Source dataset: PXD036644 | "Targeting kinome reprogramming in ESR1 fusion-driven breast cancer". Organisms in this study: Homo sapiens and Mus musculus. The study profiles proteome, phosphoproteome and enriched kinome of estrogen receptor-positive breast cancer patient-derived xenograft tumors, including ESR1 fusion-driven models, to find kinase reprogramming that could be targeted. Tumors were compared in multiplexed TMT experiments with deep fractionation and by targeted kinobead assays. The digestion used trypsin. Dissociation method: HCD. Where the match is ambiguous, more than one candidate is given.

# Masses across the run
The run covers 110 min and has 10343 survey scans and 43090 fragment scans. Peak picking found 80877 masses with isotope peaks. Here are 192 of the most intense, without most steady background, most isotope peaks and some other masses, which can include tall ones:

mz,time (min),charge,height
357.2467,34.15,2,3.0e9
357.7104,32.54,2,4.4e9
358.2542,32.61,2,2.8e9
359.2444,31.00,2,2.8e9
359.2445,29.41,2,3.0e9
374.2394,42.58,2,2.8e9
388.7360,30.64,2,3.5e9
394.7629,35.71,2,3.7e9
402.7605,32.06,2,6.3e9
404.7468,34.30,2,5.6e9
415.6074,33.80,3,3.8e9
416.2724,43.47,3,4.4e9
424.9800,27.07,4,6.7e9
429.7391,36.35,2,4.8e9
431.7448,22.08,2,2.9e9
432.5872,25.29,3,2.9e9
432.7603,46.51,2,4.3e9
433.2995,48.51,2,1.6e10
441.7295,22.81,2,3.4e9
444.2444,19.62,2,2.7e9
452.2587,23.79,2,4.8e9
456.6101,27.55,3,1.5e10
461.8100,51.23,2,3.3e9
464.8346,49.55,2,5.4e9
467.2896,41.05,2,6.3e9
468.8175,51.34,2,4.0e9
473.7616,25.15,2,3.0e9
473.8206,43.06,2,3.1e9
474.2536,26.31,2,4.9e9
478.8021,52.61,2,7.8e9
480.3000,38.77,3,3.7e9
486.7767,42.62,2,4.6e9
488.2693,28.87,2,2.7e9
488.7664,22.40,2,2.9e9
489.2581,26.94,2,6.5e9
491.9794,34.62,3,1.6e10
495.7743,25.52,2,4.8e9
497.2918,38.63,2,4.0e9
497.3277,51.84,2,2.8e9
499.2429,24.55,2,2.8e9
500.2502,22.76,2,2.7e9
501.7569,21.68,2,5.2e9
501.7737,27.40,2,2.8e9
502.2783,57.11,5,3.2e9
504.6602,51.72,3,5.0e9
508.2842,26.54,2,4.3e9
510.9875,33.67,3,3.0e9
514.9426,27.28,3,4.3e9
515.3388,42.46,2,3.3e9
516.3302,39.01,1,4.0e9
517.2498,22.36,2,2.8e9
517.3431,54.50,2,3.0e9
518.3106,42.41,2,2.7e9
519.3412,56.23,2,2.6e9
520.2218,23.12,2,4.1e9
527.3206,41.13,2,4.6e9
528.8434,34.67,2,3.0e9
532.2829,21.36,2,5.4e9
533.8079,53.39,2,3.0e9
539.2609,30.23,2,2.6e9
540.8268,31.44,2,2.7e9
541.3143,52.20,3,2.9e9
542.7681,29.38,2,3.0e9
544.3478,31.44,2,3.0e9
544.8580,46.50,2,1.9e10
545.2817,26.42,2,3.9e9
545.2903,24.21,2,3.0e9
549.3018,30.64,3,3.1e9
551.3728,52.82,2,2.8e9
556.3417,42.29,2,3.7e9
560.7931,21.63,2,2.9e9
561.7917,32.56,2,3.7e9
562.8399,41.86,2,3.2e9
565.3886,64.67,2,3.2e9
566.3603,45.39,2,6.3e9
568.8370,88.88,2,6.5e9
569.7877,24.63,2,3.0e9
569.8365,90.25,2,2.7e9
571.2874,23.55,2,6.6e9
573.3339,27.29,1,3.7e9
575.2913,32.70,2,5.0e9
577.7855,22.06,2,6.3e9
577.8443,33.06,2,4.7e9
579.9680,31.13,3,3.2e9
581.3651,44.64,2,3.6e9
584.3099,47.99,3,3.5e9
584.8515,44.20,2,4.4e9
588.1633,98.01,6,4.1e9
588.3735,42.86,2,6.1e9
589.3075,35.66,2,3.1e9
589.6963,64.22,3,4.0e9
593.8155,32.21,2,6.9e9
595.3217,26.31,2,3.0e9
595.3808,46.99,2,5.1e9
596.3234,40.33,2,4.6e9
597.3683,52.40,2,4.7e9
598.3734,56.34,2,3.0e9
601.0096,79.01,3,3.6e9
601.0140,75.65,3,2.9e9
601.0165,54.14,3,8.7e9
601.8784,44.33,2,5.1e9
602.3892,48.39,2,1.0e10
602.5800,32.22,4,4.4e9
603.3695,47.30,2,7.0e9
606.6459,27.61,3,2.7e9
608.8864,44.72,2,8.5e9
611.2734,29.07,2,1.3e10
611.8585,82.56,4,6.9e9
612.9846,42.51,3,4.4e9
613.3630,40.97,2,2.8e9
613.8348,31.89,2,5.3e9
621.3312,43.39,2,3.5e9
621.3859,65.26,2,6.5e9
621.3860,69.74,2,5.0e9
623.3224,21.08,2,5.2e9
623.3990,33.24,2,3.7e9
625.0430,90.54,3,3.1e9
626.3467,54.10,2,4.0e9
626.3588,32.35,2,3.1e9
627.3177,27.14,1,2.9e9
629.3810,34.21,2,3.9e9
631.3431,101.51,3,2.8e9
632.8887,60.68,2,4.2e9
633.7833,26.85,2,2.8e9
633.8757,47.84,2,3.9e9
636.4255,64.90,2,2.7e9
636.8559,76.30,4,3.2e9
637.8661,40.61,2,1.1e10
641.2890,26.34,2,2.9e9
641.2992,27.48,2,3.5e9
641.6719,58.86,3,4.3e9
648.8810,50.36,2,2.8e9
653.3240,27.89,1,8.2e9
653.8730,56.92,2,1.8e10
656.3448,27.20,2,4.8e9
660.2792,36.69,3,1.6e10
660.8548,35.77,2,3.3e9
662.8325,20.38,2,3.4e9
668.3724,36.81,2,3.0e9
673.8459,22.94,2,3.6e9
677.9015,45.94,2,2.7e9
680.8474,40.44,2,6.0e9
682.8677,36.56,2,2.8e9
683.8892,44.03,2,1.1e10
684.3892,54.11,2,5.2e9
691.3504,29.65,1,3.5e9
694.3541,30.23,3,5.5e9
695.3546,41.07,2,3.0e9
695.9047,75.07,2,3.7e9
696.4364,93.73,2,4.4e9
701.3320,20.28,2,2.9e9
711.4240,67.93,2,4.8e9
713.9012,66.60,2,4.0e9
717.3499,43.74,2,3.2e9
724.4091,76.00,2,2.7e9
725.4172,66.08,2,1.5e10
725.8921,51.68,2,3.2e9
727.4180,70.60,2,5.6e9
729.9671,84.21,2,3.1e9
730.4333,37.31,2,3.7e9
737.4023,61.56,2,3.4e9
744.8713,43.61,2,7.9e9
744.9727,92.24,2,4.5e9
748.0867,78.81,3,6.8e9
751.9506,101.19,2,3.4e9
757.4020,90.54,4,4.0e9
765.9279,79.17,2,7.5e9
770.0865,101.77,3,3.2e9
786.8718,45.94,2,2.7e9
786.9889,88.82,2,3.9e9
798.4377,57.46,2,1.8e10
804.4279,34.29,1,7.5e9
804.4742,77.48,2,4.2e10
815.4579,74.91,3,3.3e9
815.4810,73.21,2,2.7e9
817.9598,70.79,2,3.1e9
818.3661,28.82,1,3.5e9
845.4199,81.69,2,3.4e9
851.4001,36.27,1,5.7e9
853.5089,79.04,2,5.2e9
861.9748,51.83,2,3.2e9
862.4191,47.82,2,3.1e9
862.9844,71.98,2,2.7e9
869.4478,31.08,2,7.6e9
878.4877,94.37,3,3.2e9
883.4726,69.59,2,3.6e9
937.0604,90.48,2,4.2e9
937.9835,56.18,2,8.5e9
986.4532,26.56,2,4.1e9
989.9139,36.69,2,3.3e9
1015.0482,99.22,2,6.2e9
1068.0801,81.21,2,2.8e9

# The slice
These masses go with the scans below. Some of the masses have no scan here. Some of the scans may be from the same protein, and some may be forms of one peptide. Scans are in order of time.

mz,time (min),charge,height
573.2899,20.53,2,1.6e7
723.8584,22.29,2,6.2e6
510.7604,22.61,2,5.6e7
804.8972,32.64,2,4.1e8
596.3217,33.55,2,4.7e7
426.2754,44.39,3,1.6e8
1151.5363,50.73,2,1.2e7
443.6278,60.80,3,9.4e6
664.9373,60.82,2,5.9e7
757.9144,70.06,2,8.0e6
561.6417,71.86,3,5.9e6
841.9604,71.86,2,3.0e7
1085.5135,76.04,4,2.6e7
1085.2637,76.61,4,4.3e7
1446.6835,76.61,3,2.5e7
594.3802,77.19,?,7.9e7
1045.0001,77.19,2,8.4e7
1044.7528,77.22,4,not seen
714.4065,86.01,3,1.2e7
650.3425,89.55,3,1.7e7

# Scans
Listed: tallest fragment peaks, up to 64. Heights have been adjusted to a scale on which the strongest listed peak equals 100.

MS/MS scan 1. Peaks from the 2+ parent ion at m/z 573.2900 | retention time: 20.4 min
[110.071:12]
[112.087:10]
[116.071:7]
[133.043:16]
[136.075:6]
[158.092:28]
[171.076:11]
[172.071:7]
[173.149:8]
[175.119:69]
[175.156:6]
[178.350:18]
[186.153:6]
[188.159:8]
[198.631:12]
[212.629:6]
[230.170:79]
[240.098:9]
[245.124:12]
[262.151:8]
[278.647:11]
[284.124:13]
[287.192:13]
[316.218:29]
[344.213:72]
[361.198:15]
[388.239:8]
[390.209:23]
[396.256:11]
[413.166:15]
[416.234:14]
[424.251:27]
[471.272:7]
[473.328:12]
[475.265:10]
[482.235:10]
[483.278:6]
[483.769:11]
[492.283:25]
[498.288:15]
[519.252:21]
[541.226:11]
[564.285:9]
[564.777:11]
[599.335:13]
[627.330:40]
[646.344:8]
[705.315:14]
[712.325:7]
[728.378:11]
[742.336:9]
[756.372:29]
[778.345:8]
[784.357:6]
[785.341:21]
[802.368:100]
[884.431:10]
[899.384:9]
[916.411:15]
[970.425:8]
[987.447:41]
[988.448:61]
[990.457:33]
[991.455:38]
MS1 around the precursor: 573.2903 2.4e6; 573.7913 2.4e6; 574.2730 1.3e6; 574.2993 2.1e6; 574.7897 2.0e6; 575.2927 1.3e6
Leading candidate: [TMT6plex]-NPGEEQSR [secure, 99%]
Protein: Corepressor interacting with RBPJ 1 (CIR1, Q86X95, Homo sapiens)
Marked peaks:
112.087,R-NH3 immonium
158.092,y1-NH3
175.119,y1
230.170,cleaved tag
245.124,y2-NH3
262.151,y2
284.124,internal-PGE
316.218,a1
344.213,b1
390.209,y3
413.166,internal-PGEE
498.288,b3
519.252,y4
541.226,internal-PGEEQ
564.285,parent-H2O++
564.777,parent-NH3++
599.335,a4
627.330,b4
705.315,y6
728.378,a5
756.372,b5
784.357,y7-H2O
785.341,y7-NH3
802.368,y7
884.431,b6

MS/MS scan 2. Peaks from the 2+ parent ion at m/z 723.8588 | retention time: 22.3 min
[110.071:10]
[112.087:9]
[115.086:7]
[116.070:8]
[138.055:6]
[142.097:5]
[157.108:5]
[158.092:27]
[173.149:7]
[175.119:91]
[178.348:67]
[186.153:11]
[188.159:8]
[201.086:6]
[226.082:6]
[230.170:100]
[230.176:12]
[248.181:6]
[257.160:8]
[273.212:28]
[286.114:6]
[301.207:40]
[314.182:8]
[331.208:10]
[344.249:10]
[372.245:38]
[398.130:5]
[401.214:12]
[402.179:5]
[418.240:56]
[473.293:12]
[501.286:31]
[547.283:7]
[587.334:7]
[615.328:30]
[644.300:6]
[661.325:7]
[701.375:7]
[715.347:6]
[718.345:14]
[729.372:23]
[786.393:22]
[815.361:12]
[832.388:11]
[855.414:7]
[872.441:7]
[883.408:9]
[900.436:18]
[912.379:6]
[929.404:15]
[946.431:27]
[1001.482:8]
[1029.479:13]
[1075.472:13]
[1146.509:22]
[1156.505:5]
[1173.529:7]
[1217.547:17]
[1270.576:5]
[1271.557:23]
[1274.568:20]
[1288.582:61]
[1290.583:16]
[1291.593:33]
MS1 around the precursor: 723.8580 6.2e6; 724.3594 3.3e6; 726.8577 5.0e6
Leading candidate: [TMT6plex]-AAENNGNESGVR [secure, 99%]
Protein: Interferon-induced helicase C domain-containing protein 1 (IFIH1, Q9BYX4, Homo sapiens)
Marked peaks:
112.087,R-NH3 immonium
157.108,y1-H2O
158.092,y1-NH3
175.119,y1
201.086,internal-AE
230.170,cleaved tag
257.160,y2-NH3
273.212,a1
286.114,internal-NNG
301.207,b1
314.182,y3-NH3
331.208,y3
344.249,a2
372.245,b2
401.214,y4-NH3
418.240,y4
473.293,a3
501.286,b3
547.283,y5
587.334,a4
615.328,b4
644.300,y6-NH3
661.325,y6
701.375,a5
715.347,parent-NH3++
718.345,y7
729.372,b5
786.393,b6
815.361,y8-NH3
832.388,y8
872.441,a7
883.408,b7-NH3
900.436,b7
929.404,y9-NH3
946.431,y9
1001.482,a8
1029.479,b8
1075.472,y10
1146.509,y11
1156.505,b10-NH3
1173.529,b10

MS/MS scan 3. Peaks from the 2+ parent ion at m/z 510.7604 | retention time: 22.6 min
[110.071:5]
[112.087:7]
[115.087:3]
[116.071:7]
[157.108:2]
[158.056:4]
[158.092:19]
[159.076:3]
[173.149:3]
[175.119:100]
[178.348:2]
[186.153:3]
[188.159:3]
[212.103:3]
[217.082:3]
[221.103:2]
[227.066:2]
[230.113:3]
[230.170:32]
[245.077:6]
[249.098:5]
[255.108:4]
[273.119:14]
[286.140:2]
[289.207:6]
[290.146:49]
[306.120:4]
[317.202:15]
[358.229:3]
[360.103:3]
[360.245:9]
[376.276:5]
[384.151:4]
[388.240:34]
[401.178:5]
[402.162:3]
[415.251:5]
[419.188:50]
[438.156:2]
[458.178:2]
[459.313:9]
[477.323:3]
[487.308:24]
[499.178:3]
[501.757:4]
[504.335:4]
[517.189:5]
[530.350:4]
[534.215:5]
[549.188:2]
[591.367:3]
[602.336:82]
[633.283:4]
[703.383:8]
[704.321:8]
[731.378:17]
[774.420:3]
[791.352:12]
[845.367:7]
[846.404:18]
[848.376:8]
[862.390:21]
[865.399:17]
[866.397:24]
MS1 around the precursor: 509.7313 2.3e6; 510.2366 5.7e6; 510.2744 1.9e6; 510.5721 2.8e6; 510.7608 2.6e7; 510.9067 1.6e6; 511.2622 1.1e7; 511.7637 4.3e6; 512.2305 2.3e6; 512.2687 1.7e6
Leading candidate: [TMT6plex]-SAVDEDR [secure, 99%]
Protein: Cullin-2 (CUL2, Q13617, Homo sapiens)
Marked peaks:
112.087,R-NH3 immonium
157.108,y1-H2O
158.092,y1-NH3
175.119,y1
217.082,internal-DE-CO
227.066,internal-DE-H2O
230.170,cleaved tag
245.077,internal-DE
273.119,y2-NH3
286.140,internal-AVD
289.207,a1
290.146,y2
317.202,b1
360.103,internal-DED
360.245,a2
388.240,b2
401.178,y3-H2O
402.162,y3-NH3
419.188,y3
459.313,a3
487.308,b3
501.757,parent-H2O++
517.189,y4-NH3
534.215,y4
602.336,b4
633.283,y5
703.383,a5
704.321,y6
731.378,b5
846.404,b6

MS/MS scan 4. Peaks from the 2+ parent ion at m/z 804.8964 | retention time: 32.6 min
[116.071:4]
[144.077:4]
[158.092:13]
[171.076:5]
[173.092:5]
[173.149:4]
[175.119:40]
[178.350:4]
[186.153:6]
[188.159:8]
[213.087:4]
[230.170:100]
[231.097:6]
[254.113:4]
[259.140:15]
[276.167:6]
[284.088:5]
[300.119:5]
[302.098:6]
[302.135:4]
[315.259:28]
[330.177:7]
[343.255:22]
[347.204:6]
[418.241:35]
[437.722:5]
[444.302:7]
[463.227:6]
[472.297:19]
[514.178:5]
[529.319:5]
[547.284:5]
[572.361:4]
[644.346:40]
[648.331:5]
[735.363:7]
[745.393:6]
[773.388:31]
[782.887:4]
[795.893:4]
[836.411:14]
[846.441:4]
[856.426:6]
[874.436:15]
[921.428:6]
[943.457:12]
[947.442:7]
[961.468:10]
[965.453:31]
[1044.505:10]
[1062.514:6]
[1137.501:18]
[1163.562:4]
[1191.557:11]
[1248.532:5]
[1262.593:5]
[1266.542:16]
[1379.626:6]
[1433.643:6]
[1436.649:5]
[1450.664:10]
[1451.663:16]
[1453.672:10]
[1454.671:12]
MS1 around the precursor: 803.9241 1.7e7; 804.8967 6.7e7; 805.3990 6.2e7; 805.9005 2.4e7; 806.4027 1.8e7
Leading candidate: [TMT6plex]-IEGDETSTEAATR [secure, 99%]
Protein: DNA-directed RNA polymerases I, II, and III subunit RPABC3 (POLR2H, P52434, Homo sapiens)
Marked peaks:
158.092,y1-NH3
173.092,internal-AT
175.119,y1
213.087,internal-ET-H2O
230.170,cleaved tag
231.097,internal-ET
259.140,y2-NH3
276.167,y2
284.088,internal-EGD-H2O
302.098,internal-EGD
302.135,internal-TEA
315.259,a1
330.177,y3-NH3
343.255,b1
347.204,y3
418.241,y4
444.302,a2
472.297,b2
529.319,b3
547.284,y5
644.346,b4
648.331,y6
735.363,y7
745.393,a5
773.388,b5
795.893,parent-H2O++
836.411,y8
846.441,a6
856.426,b6-H2O
874.436,b6
943.457,b7-H2O
947.442,y9-H2O
961.468,b7
965.453,y9
1044.505,b8-H2O
1062.514,b8
1137.501,y11
1163.562,a9
1191.557,b9
1248.532,y12-H2O
1262.593,b10
1266.542,y12

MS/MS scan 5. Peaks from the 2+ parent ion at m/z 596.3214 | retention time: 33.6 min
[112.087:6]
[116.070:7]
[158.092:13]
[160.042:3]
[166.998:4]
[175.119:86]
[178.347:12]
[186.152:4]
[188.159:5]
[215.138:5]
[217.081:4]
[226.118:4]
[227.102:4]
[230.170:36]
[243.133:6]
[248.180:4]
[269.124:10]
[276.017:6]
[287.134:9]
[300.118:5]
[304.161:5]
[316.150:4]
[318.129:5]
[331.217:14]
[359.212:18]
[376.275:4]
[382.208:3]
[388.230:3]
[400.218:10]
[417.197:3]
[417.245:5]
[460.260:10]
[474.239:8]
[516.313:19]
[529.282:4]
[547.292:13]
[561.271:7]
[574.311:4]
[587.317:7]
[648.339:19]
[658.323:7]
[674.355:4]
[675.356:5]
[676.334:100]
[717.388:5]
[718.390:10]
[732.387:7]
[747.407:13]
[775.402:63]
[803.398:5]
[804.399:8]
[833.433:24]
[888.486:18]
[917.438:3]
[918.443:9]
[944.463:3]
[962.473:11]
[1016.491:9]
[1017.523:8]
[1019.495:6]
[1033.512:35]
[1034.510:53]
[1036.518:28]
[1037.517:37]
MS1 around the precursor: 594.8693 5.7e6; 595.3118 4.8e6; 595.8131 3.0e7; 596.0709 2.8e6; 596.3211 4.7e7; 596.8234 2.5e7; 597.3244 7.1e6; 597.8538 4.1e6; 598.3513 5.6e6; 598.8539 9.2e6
Leading candidate: [TMT6plex]-ETSEVLER [secure, 99%]
Protein: Phosphatase and actin regulator 4 (PHACTR4, Q8IZ21, Homo sapiens)
Marked peaks:
112.087,R-NH3 immonium
158.092,y1-NH3
175.119,y1
215.138,internal-LE-CO
217.081,internal-SE
230.170,cleaved tag
243.133,internal-LE
287.134,y2-NH3
300.118,internal-TSE-H2O
304.161,y2
316.150,internal-SEV
318.129,internal-TSE
331.217,a1
359.212,b1
400.218,y3-NH3
417.197,internal-TSEV
417.245,y3
460.260,b2
516.313,y4
529.282,b3-H2O
547.292,b3
587.317,parent-H2O++
648.339,a4
658.323,b4-H2O
676.334,b4
732.387,y6
747.407,a5
775.402,b5
833.433,y7
888.486,b6
1017.523,b7
Likely co-fragmented peptide: [TMT6plex]-EDSIENVR (2+), giving y3 388.230, b2 474.239, b3 561.271, b4 674.355, y6 717.388, b5 803.398, b6 917.438

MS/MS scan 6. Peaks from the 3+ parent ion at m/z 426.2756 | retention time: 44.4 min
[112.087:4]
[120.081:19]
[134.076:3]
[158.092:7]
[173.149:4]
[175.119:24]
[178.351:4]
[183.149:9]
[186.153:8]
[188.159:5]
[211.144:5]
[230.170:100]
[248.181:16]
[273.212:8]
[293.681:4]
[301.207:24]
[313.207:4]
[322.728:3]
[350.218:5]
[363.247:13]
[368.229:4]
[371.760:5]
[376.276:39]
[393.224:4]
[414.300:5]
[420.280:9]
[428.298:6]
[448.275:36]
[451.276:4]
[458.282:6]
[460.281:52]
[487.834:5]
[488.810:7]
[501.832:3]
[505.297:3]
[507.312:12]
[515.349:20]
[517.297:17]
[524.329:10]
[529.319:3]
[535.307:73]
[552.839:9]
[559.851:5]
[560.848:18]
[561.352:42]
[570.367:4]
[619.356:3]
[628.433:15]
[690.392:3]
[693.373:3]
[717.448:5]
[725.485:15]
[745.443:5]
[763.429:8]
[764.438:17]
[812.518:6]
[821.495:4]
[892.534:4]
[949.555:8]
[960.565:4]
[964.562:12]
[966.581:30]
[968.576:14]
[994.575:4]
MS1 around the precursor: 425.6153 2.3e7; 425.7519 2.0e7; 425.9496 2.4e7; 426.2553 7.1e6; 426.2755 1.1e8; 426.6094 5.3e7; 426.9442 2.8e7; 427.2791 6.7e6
Leading candidate: [TMT6plex]-AFSPLRK[TMT6plex] [secure, 98%]
Protein: Biglycan (BGN, P21810, Homo sapiens)
Marked peaks:
112.087,R-NH3 immonium
120.081,F immonium
230.170,cleaved tag
273.212,a1
301.207,b1
363.247,y4-NH3++
371.760,y4++
376.276,y1
448.275,b2
451.276,b6++
488.810,y6++
507.312,a3
515.349,y2-NH3
517.297,b3-H2O
535.307,b3
628.433,y3-NH3
717.448,a5
725.485,y4-NH3
745.443,b5
812.518,y5-NH3

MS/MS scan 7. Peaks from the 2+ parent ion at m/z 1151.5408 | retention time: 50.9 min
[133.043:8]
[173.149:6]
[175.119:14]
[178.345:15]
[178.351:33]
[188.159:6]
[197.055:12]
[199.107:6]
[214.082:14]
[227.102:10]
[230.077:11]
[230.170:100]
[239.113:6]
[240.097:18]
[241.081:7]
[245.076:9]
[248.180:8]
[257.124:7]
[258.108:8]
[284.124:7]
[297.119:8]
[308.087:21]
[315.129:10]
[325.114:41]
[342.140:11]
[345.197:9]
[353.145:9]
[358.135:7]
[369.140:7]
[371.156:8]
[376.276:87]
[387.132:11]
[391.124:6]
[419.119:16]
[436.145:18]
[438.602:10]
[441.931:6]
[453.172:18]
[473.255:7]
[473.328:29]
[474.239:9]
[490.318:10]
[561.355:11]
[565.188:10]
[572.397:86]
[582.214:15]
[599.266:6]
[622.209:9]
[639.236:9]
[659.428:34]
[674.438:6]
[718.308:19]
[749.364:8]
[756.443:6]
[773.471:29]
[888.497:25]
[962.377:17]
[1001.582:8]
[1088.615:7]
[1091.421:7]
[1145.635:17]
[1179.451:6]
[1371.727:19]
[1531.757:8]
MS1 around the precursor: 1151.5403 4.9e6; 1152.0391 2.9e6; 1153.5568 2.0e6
Leading candidate: [TMT6plex]-DEEDEDESYQSALANK[TMT6plex] via the M+1 peak [secure, 99%]
Protein: Phosphatase and actin regulator 4 (PHACTR4, Q8IZ21, Homo sapiens)
Marked peaks:
230.170,cleaved tag
345.197,b1
376.276,y1
474.239,b2
490.318,y2
561.355,y3
674.438,y4
718.308,b4
962.377,b6
1091.421,b7

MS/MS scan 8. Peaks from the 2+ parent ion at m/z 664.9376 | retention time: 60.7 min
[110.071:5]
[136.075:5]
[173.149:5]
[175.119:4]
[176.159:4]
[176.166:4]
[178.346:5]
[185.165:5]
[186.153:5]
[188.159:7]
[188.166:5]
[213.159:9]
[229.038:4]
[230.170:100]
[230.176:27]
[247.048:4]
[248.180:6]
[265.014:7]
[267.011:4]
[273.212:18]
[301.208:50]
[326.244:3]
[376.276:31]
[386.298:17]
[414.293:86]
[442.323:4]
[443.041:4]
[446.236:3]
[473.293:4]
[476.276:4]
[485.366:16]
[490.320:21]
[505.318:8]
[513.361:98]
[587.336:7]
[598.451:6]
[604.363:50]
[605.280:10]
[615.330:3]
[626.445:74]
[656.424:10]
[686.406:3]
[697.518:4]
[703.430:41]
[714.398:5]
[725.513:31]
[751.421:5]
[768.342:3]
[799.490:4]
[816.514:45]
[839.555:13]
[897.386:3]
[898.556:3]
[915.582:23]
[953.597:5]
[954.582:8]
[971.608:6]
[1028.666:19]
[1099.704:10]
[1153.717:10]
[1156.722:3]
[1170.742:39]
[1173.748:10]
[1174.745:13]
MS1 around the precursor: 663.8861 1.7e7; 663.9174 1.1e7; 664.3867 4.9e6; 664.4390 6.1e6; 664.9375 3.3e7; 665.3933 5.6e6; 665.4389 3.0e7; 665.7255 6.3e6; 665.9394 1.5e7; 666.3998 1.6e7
Leading candidate: [TMT6plex]-ALVLVNNK[TMT6plex] [secure, 99%]
Protein: Biglycan (BGN, P21810, Homo sapiens)
Marked peaks:
185.165,internal-LV-CO
213.159,internal-LV
230.170,cleaved tag
273.212,a1
301.208,b1
326.244,internal-LVL
376.276,y1
386.298,a2
414.293,b2
473.293,y2-NH3
485.366,a3
490.320,y2
513.361,b3
587.336,y3-NH3
598.451,a4
604.363,y3
626.445,b4
656.424,parent-NH3++
686.406,y4-NH3
697.518,a5
703.430,y4
725.513,b5
799.490,y5-NH3
816.514,y5
839.555,b6
898.556,y6-NH3
915.582,y6
953.597,b7
1028.666,y7

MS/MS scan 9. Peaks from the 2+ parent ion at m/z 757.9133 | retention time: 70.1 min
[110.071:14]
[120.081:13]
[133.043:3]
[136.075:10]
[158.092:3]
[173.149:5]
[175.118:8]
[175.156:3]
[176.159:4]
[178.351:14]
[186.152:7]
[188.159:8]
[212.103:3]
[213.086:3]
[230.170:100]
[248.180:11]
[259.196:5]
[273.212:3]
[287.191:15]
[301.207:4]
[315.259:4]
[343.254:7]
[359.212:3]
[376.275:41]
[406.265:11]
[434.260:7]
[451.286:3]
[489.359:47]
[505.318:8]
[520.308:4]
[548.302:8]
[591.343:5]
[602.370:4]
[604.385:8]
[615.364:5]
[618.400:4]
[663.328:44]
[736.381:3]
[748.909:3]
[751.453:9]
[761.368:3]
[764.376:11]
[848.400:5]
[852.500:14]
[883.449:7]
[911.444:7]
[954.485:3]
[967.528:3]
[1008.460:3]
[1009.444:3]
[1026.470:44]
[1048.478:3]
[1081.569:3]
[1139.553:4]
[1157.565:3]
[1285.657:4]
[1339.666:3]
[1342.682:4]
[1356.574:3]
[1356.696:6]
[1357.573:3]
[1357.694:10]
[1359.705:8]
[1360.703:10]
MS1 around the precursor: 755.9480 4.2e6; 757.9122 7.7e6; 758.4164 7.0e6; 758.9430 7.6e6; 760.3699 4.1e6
Leading candidate: [TMT6plex]-GFNDTFDLK[TMT6plex] [secure, 99%]
Protein: Putative transcription factor Ovo-like 1 (OVOL1, O14753, Homo sapiens) (or a close relative)
Marked peaks:
120.081,F immonium
230.170,cleaved tag
259.196,a1
287.191,b1
376.275,y1
406.265,a2
434.260,b2
489.359,y2
520.308,a3
548.302,b3
604.385,y3
663.328,b4
736.381,a5
748.909,parent-H2O++
751.453,y4
764.376,b5
852.500,y5
883.449,a6
911.444,b6
967.528,y6
1008.460,b7-H2O
1009.444,b7-NH3
1026.470,b7
1081.569,y7
1139.553,b8

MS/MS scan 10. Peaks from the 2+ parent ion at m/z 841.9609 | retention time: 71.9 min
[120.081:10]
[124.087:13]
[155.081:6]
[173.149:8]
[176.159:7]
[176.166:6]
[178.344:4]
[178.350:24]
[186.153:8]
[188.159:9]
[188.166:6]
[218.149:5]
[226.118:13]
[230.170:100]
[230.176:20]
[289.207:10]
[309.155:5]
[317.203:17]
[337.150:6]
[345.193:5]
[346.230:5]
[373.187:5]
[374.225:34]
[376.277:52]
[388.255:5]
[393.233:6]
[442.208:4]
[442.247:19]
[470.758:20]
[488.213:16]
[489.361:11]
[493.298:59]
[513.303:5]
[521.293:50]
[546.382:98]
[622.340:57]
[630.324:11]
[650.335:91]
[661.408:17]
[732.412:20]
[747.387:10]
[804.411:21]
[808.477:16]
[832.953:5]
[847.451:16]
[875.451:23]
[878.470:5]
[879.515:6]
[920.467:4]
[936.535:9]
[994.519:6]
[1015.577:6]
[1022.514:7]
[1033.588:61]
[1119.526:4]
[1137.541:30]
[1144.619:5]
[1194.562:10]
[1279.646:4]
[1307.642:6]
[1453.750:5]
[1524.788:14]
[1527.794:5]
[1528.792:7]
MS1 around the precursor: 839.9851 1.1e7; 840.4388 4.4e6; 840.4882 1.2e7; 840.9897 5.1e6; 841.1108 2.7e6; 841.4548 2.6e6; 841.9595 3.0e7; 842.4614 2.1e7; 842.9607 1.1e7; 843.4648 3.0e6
Leading candidate: [TMT6plex]-SGFEPGAFDGLK[TMT6plex] [secure, 99%]
Protein: Biglycan (BGN, P21810, Homo sapiens)
Marked peaks:
120.081,F immonium
155.081,internal-PG
226.118,internal-PGA
230.170,cleaved tag
289.207,a1
317.203,b1
346.230,a2
373.187,internal-PGAF
374.225,b2
376.277,y1
488.213,internal-PGAFD
489.361,y2
493.298,a3
521.293,b3
546.382,y3
622.340,a4
650.335,b4
661.408,y4
747.387,b5
804.411,b6
808.477,y5
832.953,parent-H2O++
847.451,a7
875.451,b7
879.515,y6
936.535,y7
994.519,a8
1015.577,y8-H2O
1022.514,b8
1033.588,y8
1119.526,b9-H2O
1137.541,b9
1144.619,y9-H2O
1194.562,b10
1279.646,a11
1307.642,b11

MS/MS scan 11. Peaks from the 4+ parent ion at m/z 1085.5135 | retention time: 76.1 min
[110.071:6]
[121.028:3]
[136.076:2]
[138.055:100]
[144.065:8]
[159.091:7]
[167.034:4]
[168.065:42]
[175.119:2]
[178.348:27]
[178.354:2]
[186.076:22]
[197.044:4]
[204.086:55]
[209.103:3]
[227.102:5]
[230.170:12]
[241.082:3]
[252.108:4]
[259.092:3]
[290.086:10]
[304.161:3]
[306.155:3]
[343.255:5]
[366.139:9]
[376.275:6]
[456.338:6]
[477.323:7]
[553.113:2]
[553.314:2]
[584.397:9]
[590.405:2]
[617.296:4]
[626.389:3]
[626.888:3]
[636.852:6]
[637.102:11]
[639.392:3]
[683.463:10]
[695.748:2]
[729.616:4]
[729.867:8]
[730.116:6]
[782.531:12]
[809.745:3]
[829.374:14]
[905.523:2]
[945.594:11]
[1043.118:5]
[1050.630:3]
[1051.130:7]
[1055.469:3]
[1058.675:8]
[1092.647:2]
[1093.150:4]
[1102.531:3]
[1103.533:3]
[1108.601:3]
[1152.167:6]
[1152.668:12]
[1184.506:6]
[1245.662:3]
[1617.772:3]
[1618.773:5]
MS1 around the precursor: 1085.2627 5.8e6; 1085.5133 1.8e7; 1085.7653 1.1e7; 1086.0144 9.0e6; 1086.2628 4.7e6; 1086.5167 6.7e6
Leading candidate: [TMT6plex]-LLQVVYLHSNN[Glycan:HexNAc4Hex5NeuGc2]ITK[TMT6plex] via the M+2 peak [probable, 90%]
Protein: Biglycan (BGN, P21810, Homo sapiens)
Marked peaks:
110.071,H immonium
136.076,Y immonium
138.055,oxonium HexNAc fragment
144.065,oxonium HexNAc fragment
168.065,oxonium HexNAc-2H2O
186.076,oxonium HexNAc-H2O
204.086,oxonium HexNAc
230.170,cleaved tag
290.086,oxonium NeuGc-H2O
343.255,b1
366.139,oxonium HexHexNAc
376.275,y1
456.338,b2
477.323,y2
584.397,b3
590.405,y3
683.463,b4
782.531,b5
905.523,y6
945.594,b6
1050.630,Y0++
1051.130,Y0++ iso1
1058.675,b7
1152.167,Y1++
1152.668,Y1++ iso1

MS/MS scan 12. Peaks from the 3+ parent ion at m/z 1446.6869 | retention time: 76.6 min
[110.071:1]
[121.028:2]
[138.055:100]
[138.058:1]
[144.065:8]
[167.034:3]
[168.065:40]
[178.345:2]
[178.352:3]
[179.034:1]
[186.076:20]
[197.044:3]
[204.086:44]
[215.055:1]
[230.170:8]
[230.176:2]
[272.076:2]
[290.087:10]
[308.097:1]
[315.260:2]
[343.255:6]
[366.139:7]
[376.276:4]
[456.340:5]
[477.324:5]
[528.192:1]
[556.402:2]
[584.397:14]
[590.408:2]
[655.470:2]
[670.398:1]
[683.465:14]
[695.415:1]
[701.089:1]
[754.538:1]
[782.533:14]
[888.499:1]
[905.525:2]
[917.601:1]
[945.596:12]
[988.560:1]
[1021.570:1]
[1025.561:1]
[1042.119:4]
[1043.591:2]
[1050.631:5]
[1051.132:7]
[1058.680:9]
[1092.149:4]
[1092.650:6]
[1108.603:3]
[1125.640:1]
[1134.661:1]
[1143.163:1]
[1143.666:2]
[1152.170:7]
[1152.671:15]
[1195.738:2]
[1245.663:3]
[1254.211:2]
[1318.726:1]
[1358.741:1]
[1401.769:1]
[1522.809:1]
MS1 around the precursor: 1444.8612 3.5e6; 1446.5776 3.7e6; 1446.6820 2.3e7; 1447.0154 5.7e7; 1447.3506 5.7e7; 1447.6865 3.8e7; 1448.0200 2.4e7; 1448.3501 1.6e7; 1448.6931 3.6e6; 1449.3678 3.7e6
Leading candidate: [TMT6plex]-LLQVVYLHSNN[Glycan:HexNAc4Hex5NeuGc2]ITK[TMT6plex] via the M+1 peak [probable, 90%]
Protein: Biglycan (BGN, P21810, Homo sapiens)
Marked peaks:
110.071,H immonium
138.055,oxonium HexNAc fragment
144.065,oxonium HexNAc fragment
168.065,oxonium HexNAc-2H2O
186.076,oxonium HexNAc-H2O
204.086,oxonium HexNAc
230.170,cleaved tag
290.087,oxonium NeuGc-H2O
308.097,oxonium NeuGc
315.260,a1
343.255,b1
366.139,oxonium HexHexNAc
376.276,y1
456.340,b2
477.324,y2
528.192,oxonium Hex2HexNAc
556.402,a3
584.397,b3
590.408,y3
655.470,a4
683.465,b4
754.538,a5
782.533,b5
888.499,y6-NH3
905.525,y6
917.601,a6
945.596,b6
1025.561,y7-NH3
1050.631,Y0++
1051.132,Y0++ iso1
1058.680,b7
1152.170,Y1++
1152.671,Y1++ iso1
1195.738,b8
1318.726,y9

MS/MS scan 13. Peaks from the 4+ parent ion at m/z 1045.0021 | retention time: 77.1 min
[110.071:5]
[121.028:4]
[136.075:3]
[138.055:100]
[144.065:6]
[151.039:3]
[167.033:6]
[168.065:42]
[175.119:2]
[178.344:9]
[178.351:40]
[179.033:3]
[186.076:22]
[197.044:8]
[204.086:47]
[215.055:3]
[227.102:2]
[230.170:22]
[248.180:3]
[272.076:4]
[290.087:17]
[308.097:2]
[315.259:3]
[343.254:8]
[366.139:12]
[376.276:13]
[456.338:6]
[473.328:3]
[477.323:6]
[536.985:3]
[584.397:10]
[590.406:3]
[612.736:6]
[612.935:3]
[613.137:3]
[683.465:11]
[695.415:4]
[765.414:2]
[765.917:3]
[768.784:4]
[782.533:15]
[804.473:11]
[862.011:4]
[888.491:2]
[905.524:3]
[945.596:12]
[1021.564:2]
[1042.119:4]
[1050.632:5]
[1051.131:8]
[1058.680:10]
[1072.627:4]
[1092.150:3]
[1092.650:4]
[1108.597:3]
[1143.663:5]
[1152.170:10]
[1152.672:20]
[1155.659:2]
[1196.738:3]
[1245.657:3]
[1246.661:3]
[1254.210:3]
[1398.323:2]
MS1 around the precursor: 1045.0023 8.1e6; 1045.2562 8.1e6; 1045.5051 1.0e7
Leading candidate: [TMT6plex]-LLQVVYLHSNN[Glycan:HexNAc4Hex4NeuGc2]ITK[TMT6plex] via the M+2 peak [probable, 90%]
Protein: Biglycan (BGN, P21810, Homo sapiens)
Marked peaks:
110.071,H immonium
136.075,Y immonium
138.055,oxonium HexNAc fragment
144.065,oxonium HexNAc fragment
168.065,oxonium HexNAc-2H2O
186.076,oxonium HexNAc-H2O
204.086,oxonium HexNAc
230.170,cleaved tag
290.087,oxonium NeuGc-H2O
308.097,oxonium NeuGc
315.259,a1
343.254,b1
366.139,oxonium HexHexNAc
376.276,y1
456.338,b2
477.323,y2
584.397,b3
590.406,y3
683.465,b4
782.533,b5
888.491,y6-NH3
905.524,y6
945.596,b6
1050.632,Y0++
1051.131,Y0++ iso1
1058.680,b7
1152.170,Y1++
1152.672,Y1++ iso1
1155.659,y8

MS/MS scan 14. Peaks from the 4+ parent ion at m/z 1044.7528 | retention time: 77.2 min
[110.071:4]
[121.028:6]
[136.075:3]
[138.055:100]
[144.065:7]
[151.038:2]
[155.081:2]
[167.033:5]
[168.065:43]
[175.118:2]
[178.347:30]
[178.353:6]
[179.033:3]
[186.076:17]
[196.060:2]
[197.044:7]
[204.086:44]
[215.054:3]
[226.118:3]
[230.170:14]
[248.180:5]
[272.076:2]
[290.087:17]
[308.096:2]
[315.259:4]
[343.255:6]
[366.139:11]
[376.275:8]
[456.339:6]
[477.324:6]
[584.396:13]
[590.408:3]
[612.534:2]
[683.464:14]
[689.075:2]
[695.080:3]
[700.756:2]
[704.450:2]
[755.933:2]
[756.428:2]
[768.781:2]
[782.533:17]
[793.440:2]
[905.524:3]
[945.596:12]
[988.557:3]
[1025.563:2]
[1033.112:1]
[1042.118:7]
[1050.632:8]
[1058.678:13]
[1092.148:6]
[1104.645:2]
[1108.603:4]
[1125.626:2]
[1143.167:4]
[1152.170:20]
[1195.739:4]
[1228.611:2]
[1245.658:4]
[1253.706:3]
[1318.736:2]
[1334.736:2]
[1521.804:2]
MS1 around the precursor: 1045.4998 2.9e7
Leading candidate: [TMT6plex]-LLQVVYLHSNN[Glycan:HexNAc4Hex4NeuGc2]ITK[TMT6plex] via the M+1 peak [probable, 90%]
Protein: Biglycan (BGN, P21810, Homo sapiens)
Marked peaks:
110.071,H immonium
136.075,Y immonium
138.055,oxonium HexNAc fragment
144.065,oxonium HexNAc fragment
168.065,oxonium HexNAc-2H2O
186.076,oxonium HexNAc-H2O
204.086,oxonium HexNAc
230.170,cleaved tag
290.087,oxonium NeuGc-H2O
308.096,oxonium NeuGc
315.259,a1
343.255,b1
366.139,oxonium HexHexNAc
376.275,y1
456.339,b2
477.324,y2
584.396,b3
590.408,y3
683.464,b4
700.756,Y0+++
704.450,y4
755.933,b11++
782.533,b5
905.524,y6
945.596,b6
1025.563,y7-NH3
1050.632,Y0++
1058.678,b7
1152.170,Y1++
1195.739,b8
1253.706,Y2++
1318.736,y9
1334.736,Y3++

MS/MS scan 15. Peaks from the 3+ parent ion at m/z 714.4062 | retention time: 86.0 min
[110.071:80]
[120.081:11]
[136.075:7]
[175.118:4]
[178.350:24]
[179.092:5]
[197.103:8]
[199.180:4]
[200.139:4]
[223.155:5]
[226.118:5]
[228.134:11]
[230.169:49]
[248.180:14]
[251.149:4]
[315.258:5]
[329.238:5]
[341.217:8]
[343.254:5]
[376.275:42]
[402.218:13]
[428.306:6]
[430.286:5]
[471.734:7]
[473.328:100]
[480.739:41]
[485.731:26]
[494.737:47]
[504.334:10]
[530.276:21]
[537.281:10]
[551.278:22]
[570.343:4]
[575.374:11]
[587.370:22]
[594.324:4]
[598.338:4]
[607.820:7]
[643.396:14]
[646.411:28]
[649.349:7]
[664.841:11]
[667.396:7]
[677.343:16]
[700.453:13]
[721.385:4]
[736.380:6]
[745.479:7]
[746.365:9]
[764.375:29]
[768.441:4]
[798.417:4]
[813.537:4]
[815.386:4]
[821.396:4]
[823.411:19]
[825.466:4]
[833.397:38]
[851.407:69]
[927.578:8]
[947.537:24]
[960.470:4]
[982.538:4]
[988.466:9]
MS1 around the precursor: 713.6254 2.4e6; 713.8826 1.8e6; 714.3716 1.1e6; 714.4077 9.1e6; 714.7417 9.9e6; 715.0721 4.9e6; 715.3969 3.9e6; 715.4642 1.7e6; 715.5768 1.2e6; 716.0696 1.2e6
Leading candidate: [TMT6plex]-GDQFSSHLINLLNPK[TMT6plex] [secure, 99%]
Protein: Phospholipase A-2-activating protein (Plaa, P27612, Mus musculus)
Marked peaks:
110.071,H immonium
120.081,F immonium
200.139,internal-IN-CO
223.155,internal-HL-CO
228.134,internal-IN
230.169,cleaved tag
251.149,internal-HL
341.217,internal-LIN
376.275,y1
402.218,b2
473.328,y2
485.731,b7-H2O++
494.737,b7++
530.276,b3
551.278,b8++
570.343,y3-NH3
587.370,y3
607.820,b9++
649.349,a4
664.841,b10++
677.343,b4
700.453,y4
721.385,b11++
736.380,a5
746.365,b5-H2O
764.375,b5
813.537,y5
823.411,a6
833.397,b6-H2O
851.407,b6
927.578,y6
960.470,a7
988.466,b7

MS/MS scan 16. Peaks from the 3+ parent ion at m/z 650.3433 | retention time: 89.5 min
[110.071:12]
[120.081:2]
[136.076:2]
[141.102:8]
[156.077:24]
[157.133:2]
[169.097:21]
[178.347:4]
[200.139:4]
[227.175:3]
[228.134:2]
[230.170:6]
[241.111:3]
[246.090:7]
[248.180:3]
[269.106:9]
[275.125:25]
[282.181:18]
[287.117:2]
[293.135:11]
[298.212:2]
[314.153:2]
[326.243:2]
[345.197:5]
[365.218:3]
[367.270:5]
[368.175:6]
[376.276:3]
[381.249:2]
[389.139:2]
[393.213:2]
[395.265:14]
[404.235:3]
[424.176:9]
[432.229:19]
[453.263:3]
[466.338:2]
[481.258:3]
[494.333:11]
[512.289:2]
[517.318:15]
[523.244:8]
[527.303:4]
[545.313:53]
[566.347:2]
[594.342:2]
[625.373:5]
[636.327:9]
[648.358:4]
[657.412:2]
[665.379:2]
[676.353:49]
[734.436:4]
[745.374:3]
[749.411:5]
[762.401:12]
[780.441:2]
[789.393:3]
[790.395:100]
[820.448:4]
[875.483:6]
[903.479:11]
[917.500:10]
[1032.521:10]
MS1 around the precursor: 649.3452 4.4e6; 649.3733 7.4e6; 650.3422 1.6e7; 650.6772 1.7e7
Leading candidate: [TMT6plex]-DSIMNIEPAILVMHH [secure, 99%]
Protein: Integrator complex subunit 3 (INTS3, Q68E01, Homo sapiens)
Marked peaks:
110.071,H immonium
141.102,internal-PA-CO
156.077,y1
169.097,internal-PA
200.139,internal-NI-CO
227.175,internal-IL
228.134,internal-NI
230.170,cleaved tag
241.111,internal-MH-CO
246.090,internal-MN
269.106,internal-MH
275.125,y2-H2O
282.181,internal-PAI
293.135,y2
298.212,internal-AIL
326.243,internal-ILV
345.197,b1
368.175,internal-VMH
395.265,internal-PAIL
404.235,a2
424.176,y3
432.229,b2
481.258,internal-LVMH
494.333,internal-PAILV
517.318,a3
523.244,y4
527.303,b3-H2O
545.313,b3
625.373,internal-PAILVM
636.327,y5
648.358,a4
676.353,b4
749.411,y6
762.401,a5
790.395,b5
820.448,y7
875.483,a6
903.479,b6
917.500,y8
1032.521,b7

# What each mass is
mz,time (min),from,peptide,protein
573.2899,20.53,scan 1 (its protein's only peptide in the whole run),[TMT6plex]-NPGEEQSR,CIR1 (rests on one peptide)
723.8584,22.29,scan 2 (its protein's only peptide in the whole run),[TMT6plex]-AAENNGNESGVR,IFIH1 (rests on one peptide)
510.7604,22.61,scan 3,[TMT6plex]-SAVDEDR,CUL2
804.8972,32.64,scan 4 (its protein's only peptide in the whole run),[TMT6plex]-IEGDETSTEAATR,POLR2H (rests on one peptide)
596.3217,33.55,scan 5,[TMT6plex]-ETSEVLER,PHACTR4
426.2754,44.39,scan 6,[TMT6plex]-AFSPLRK[TMT6plex],BGN
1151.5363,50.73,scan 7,[TMT6plex]-DEEDEDESYQSALANK[TMT6plex] via the M+1 peak,PHACTR4
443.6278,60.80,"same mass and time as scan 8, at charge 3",[TMT6plex]-ALVLVNNK[TMT6plex],BGN
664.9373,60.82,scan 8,[TMT6plex]-ALVLVNNK[TMT6plex],BGN
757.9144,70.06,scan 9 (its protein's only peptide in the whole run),[TMT6plex]-GFNDTFDLK[TMT6plex],OVOL1 (or a close relative) (rests on one peptide)
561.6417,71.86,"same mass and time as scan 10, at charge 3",[TMT6plex]-SGFEPGAFDGLK[TMT6plex],BGN
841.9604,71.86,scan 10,[TMT6plex]-SGFEPGAFDGLK[TMT6plex],BGN
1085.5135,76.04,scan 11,[TMT6plex]-LLQVVYLHSNN[Glycan:HexNAc4Hex5NeuGc2]ITK[TMT6plex] via the M+2 peak,BGN
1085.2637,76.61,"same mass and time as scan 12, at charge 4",[TMT6plex]-LLQVVYLHSNN[Glycan:HexNAc4Hex5NeuGc2]ITK[TMT6plex] via the M+1 peak,BGN
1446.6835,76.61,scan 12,[TMT6plex]-LLQVVYLHSNN[Glycan:HexNAc4Hex5NeuGc2]ITK[TMT6plex] via the M+1 peak,BGN
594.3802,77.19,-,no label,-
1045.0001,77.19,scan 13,[TMT6plex]-LLQVVYLHSNN[Glycan:HexNAc4Hex4NeuGc2]ITK[TMT6plex] via the M+2 peak,BGN
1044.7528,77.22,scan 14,[TMT6plex]-LLQVVYLHSNN[Glycan:HexNAc4Hex4NeuGc2]ITK[TMT6plex] via the M+1 peak,BGN
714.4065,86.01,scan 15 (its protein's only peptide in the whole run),[TMT6plex]-GDQFSSHLINLLNPK[TMT6plex],Plaa (rests on one peptide)
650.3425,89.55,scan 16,[TMT6plex]-DSIMNIEPAILVMHH,INTS3

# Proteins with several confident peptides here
- Scans 5 and 7: 2 peptides of Phosphatase and actin regulator 4 (PHACTR4, Q8IZ21, Homo sapiens). These scans cover residues 60-67 and 526-541 of its 702 residues.
- Scans 6, 8, 10, 11, 12, 13 and 14: 4 peptides of Biglycan (BGN, P21810, Homo sapiens). These scans cover residues 118-125, 133-139, 198-209 and 301-314 of its 368 residues.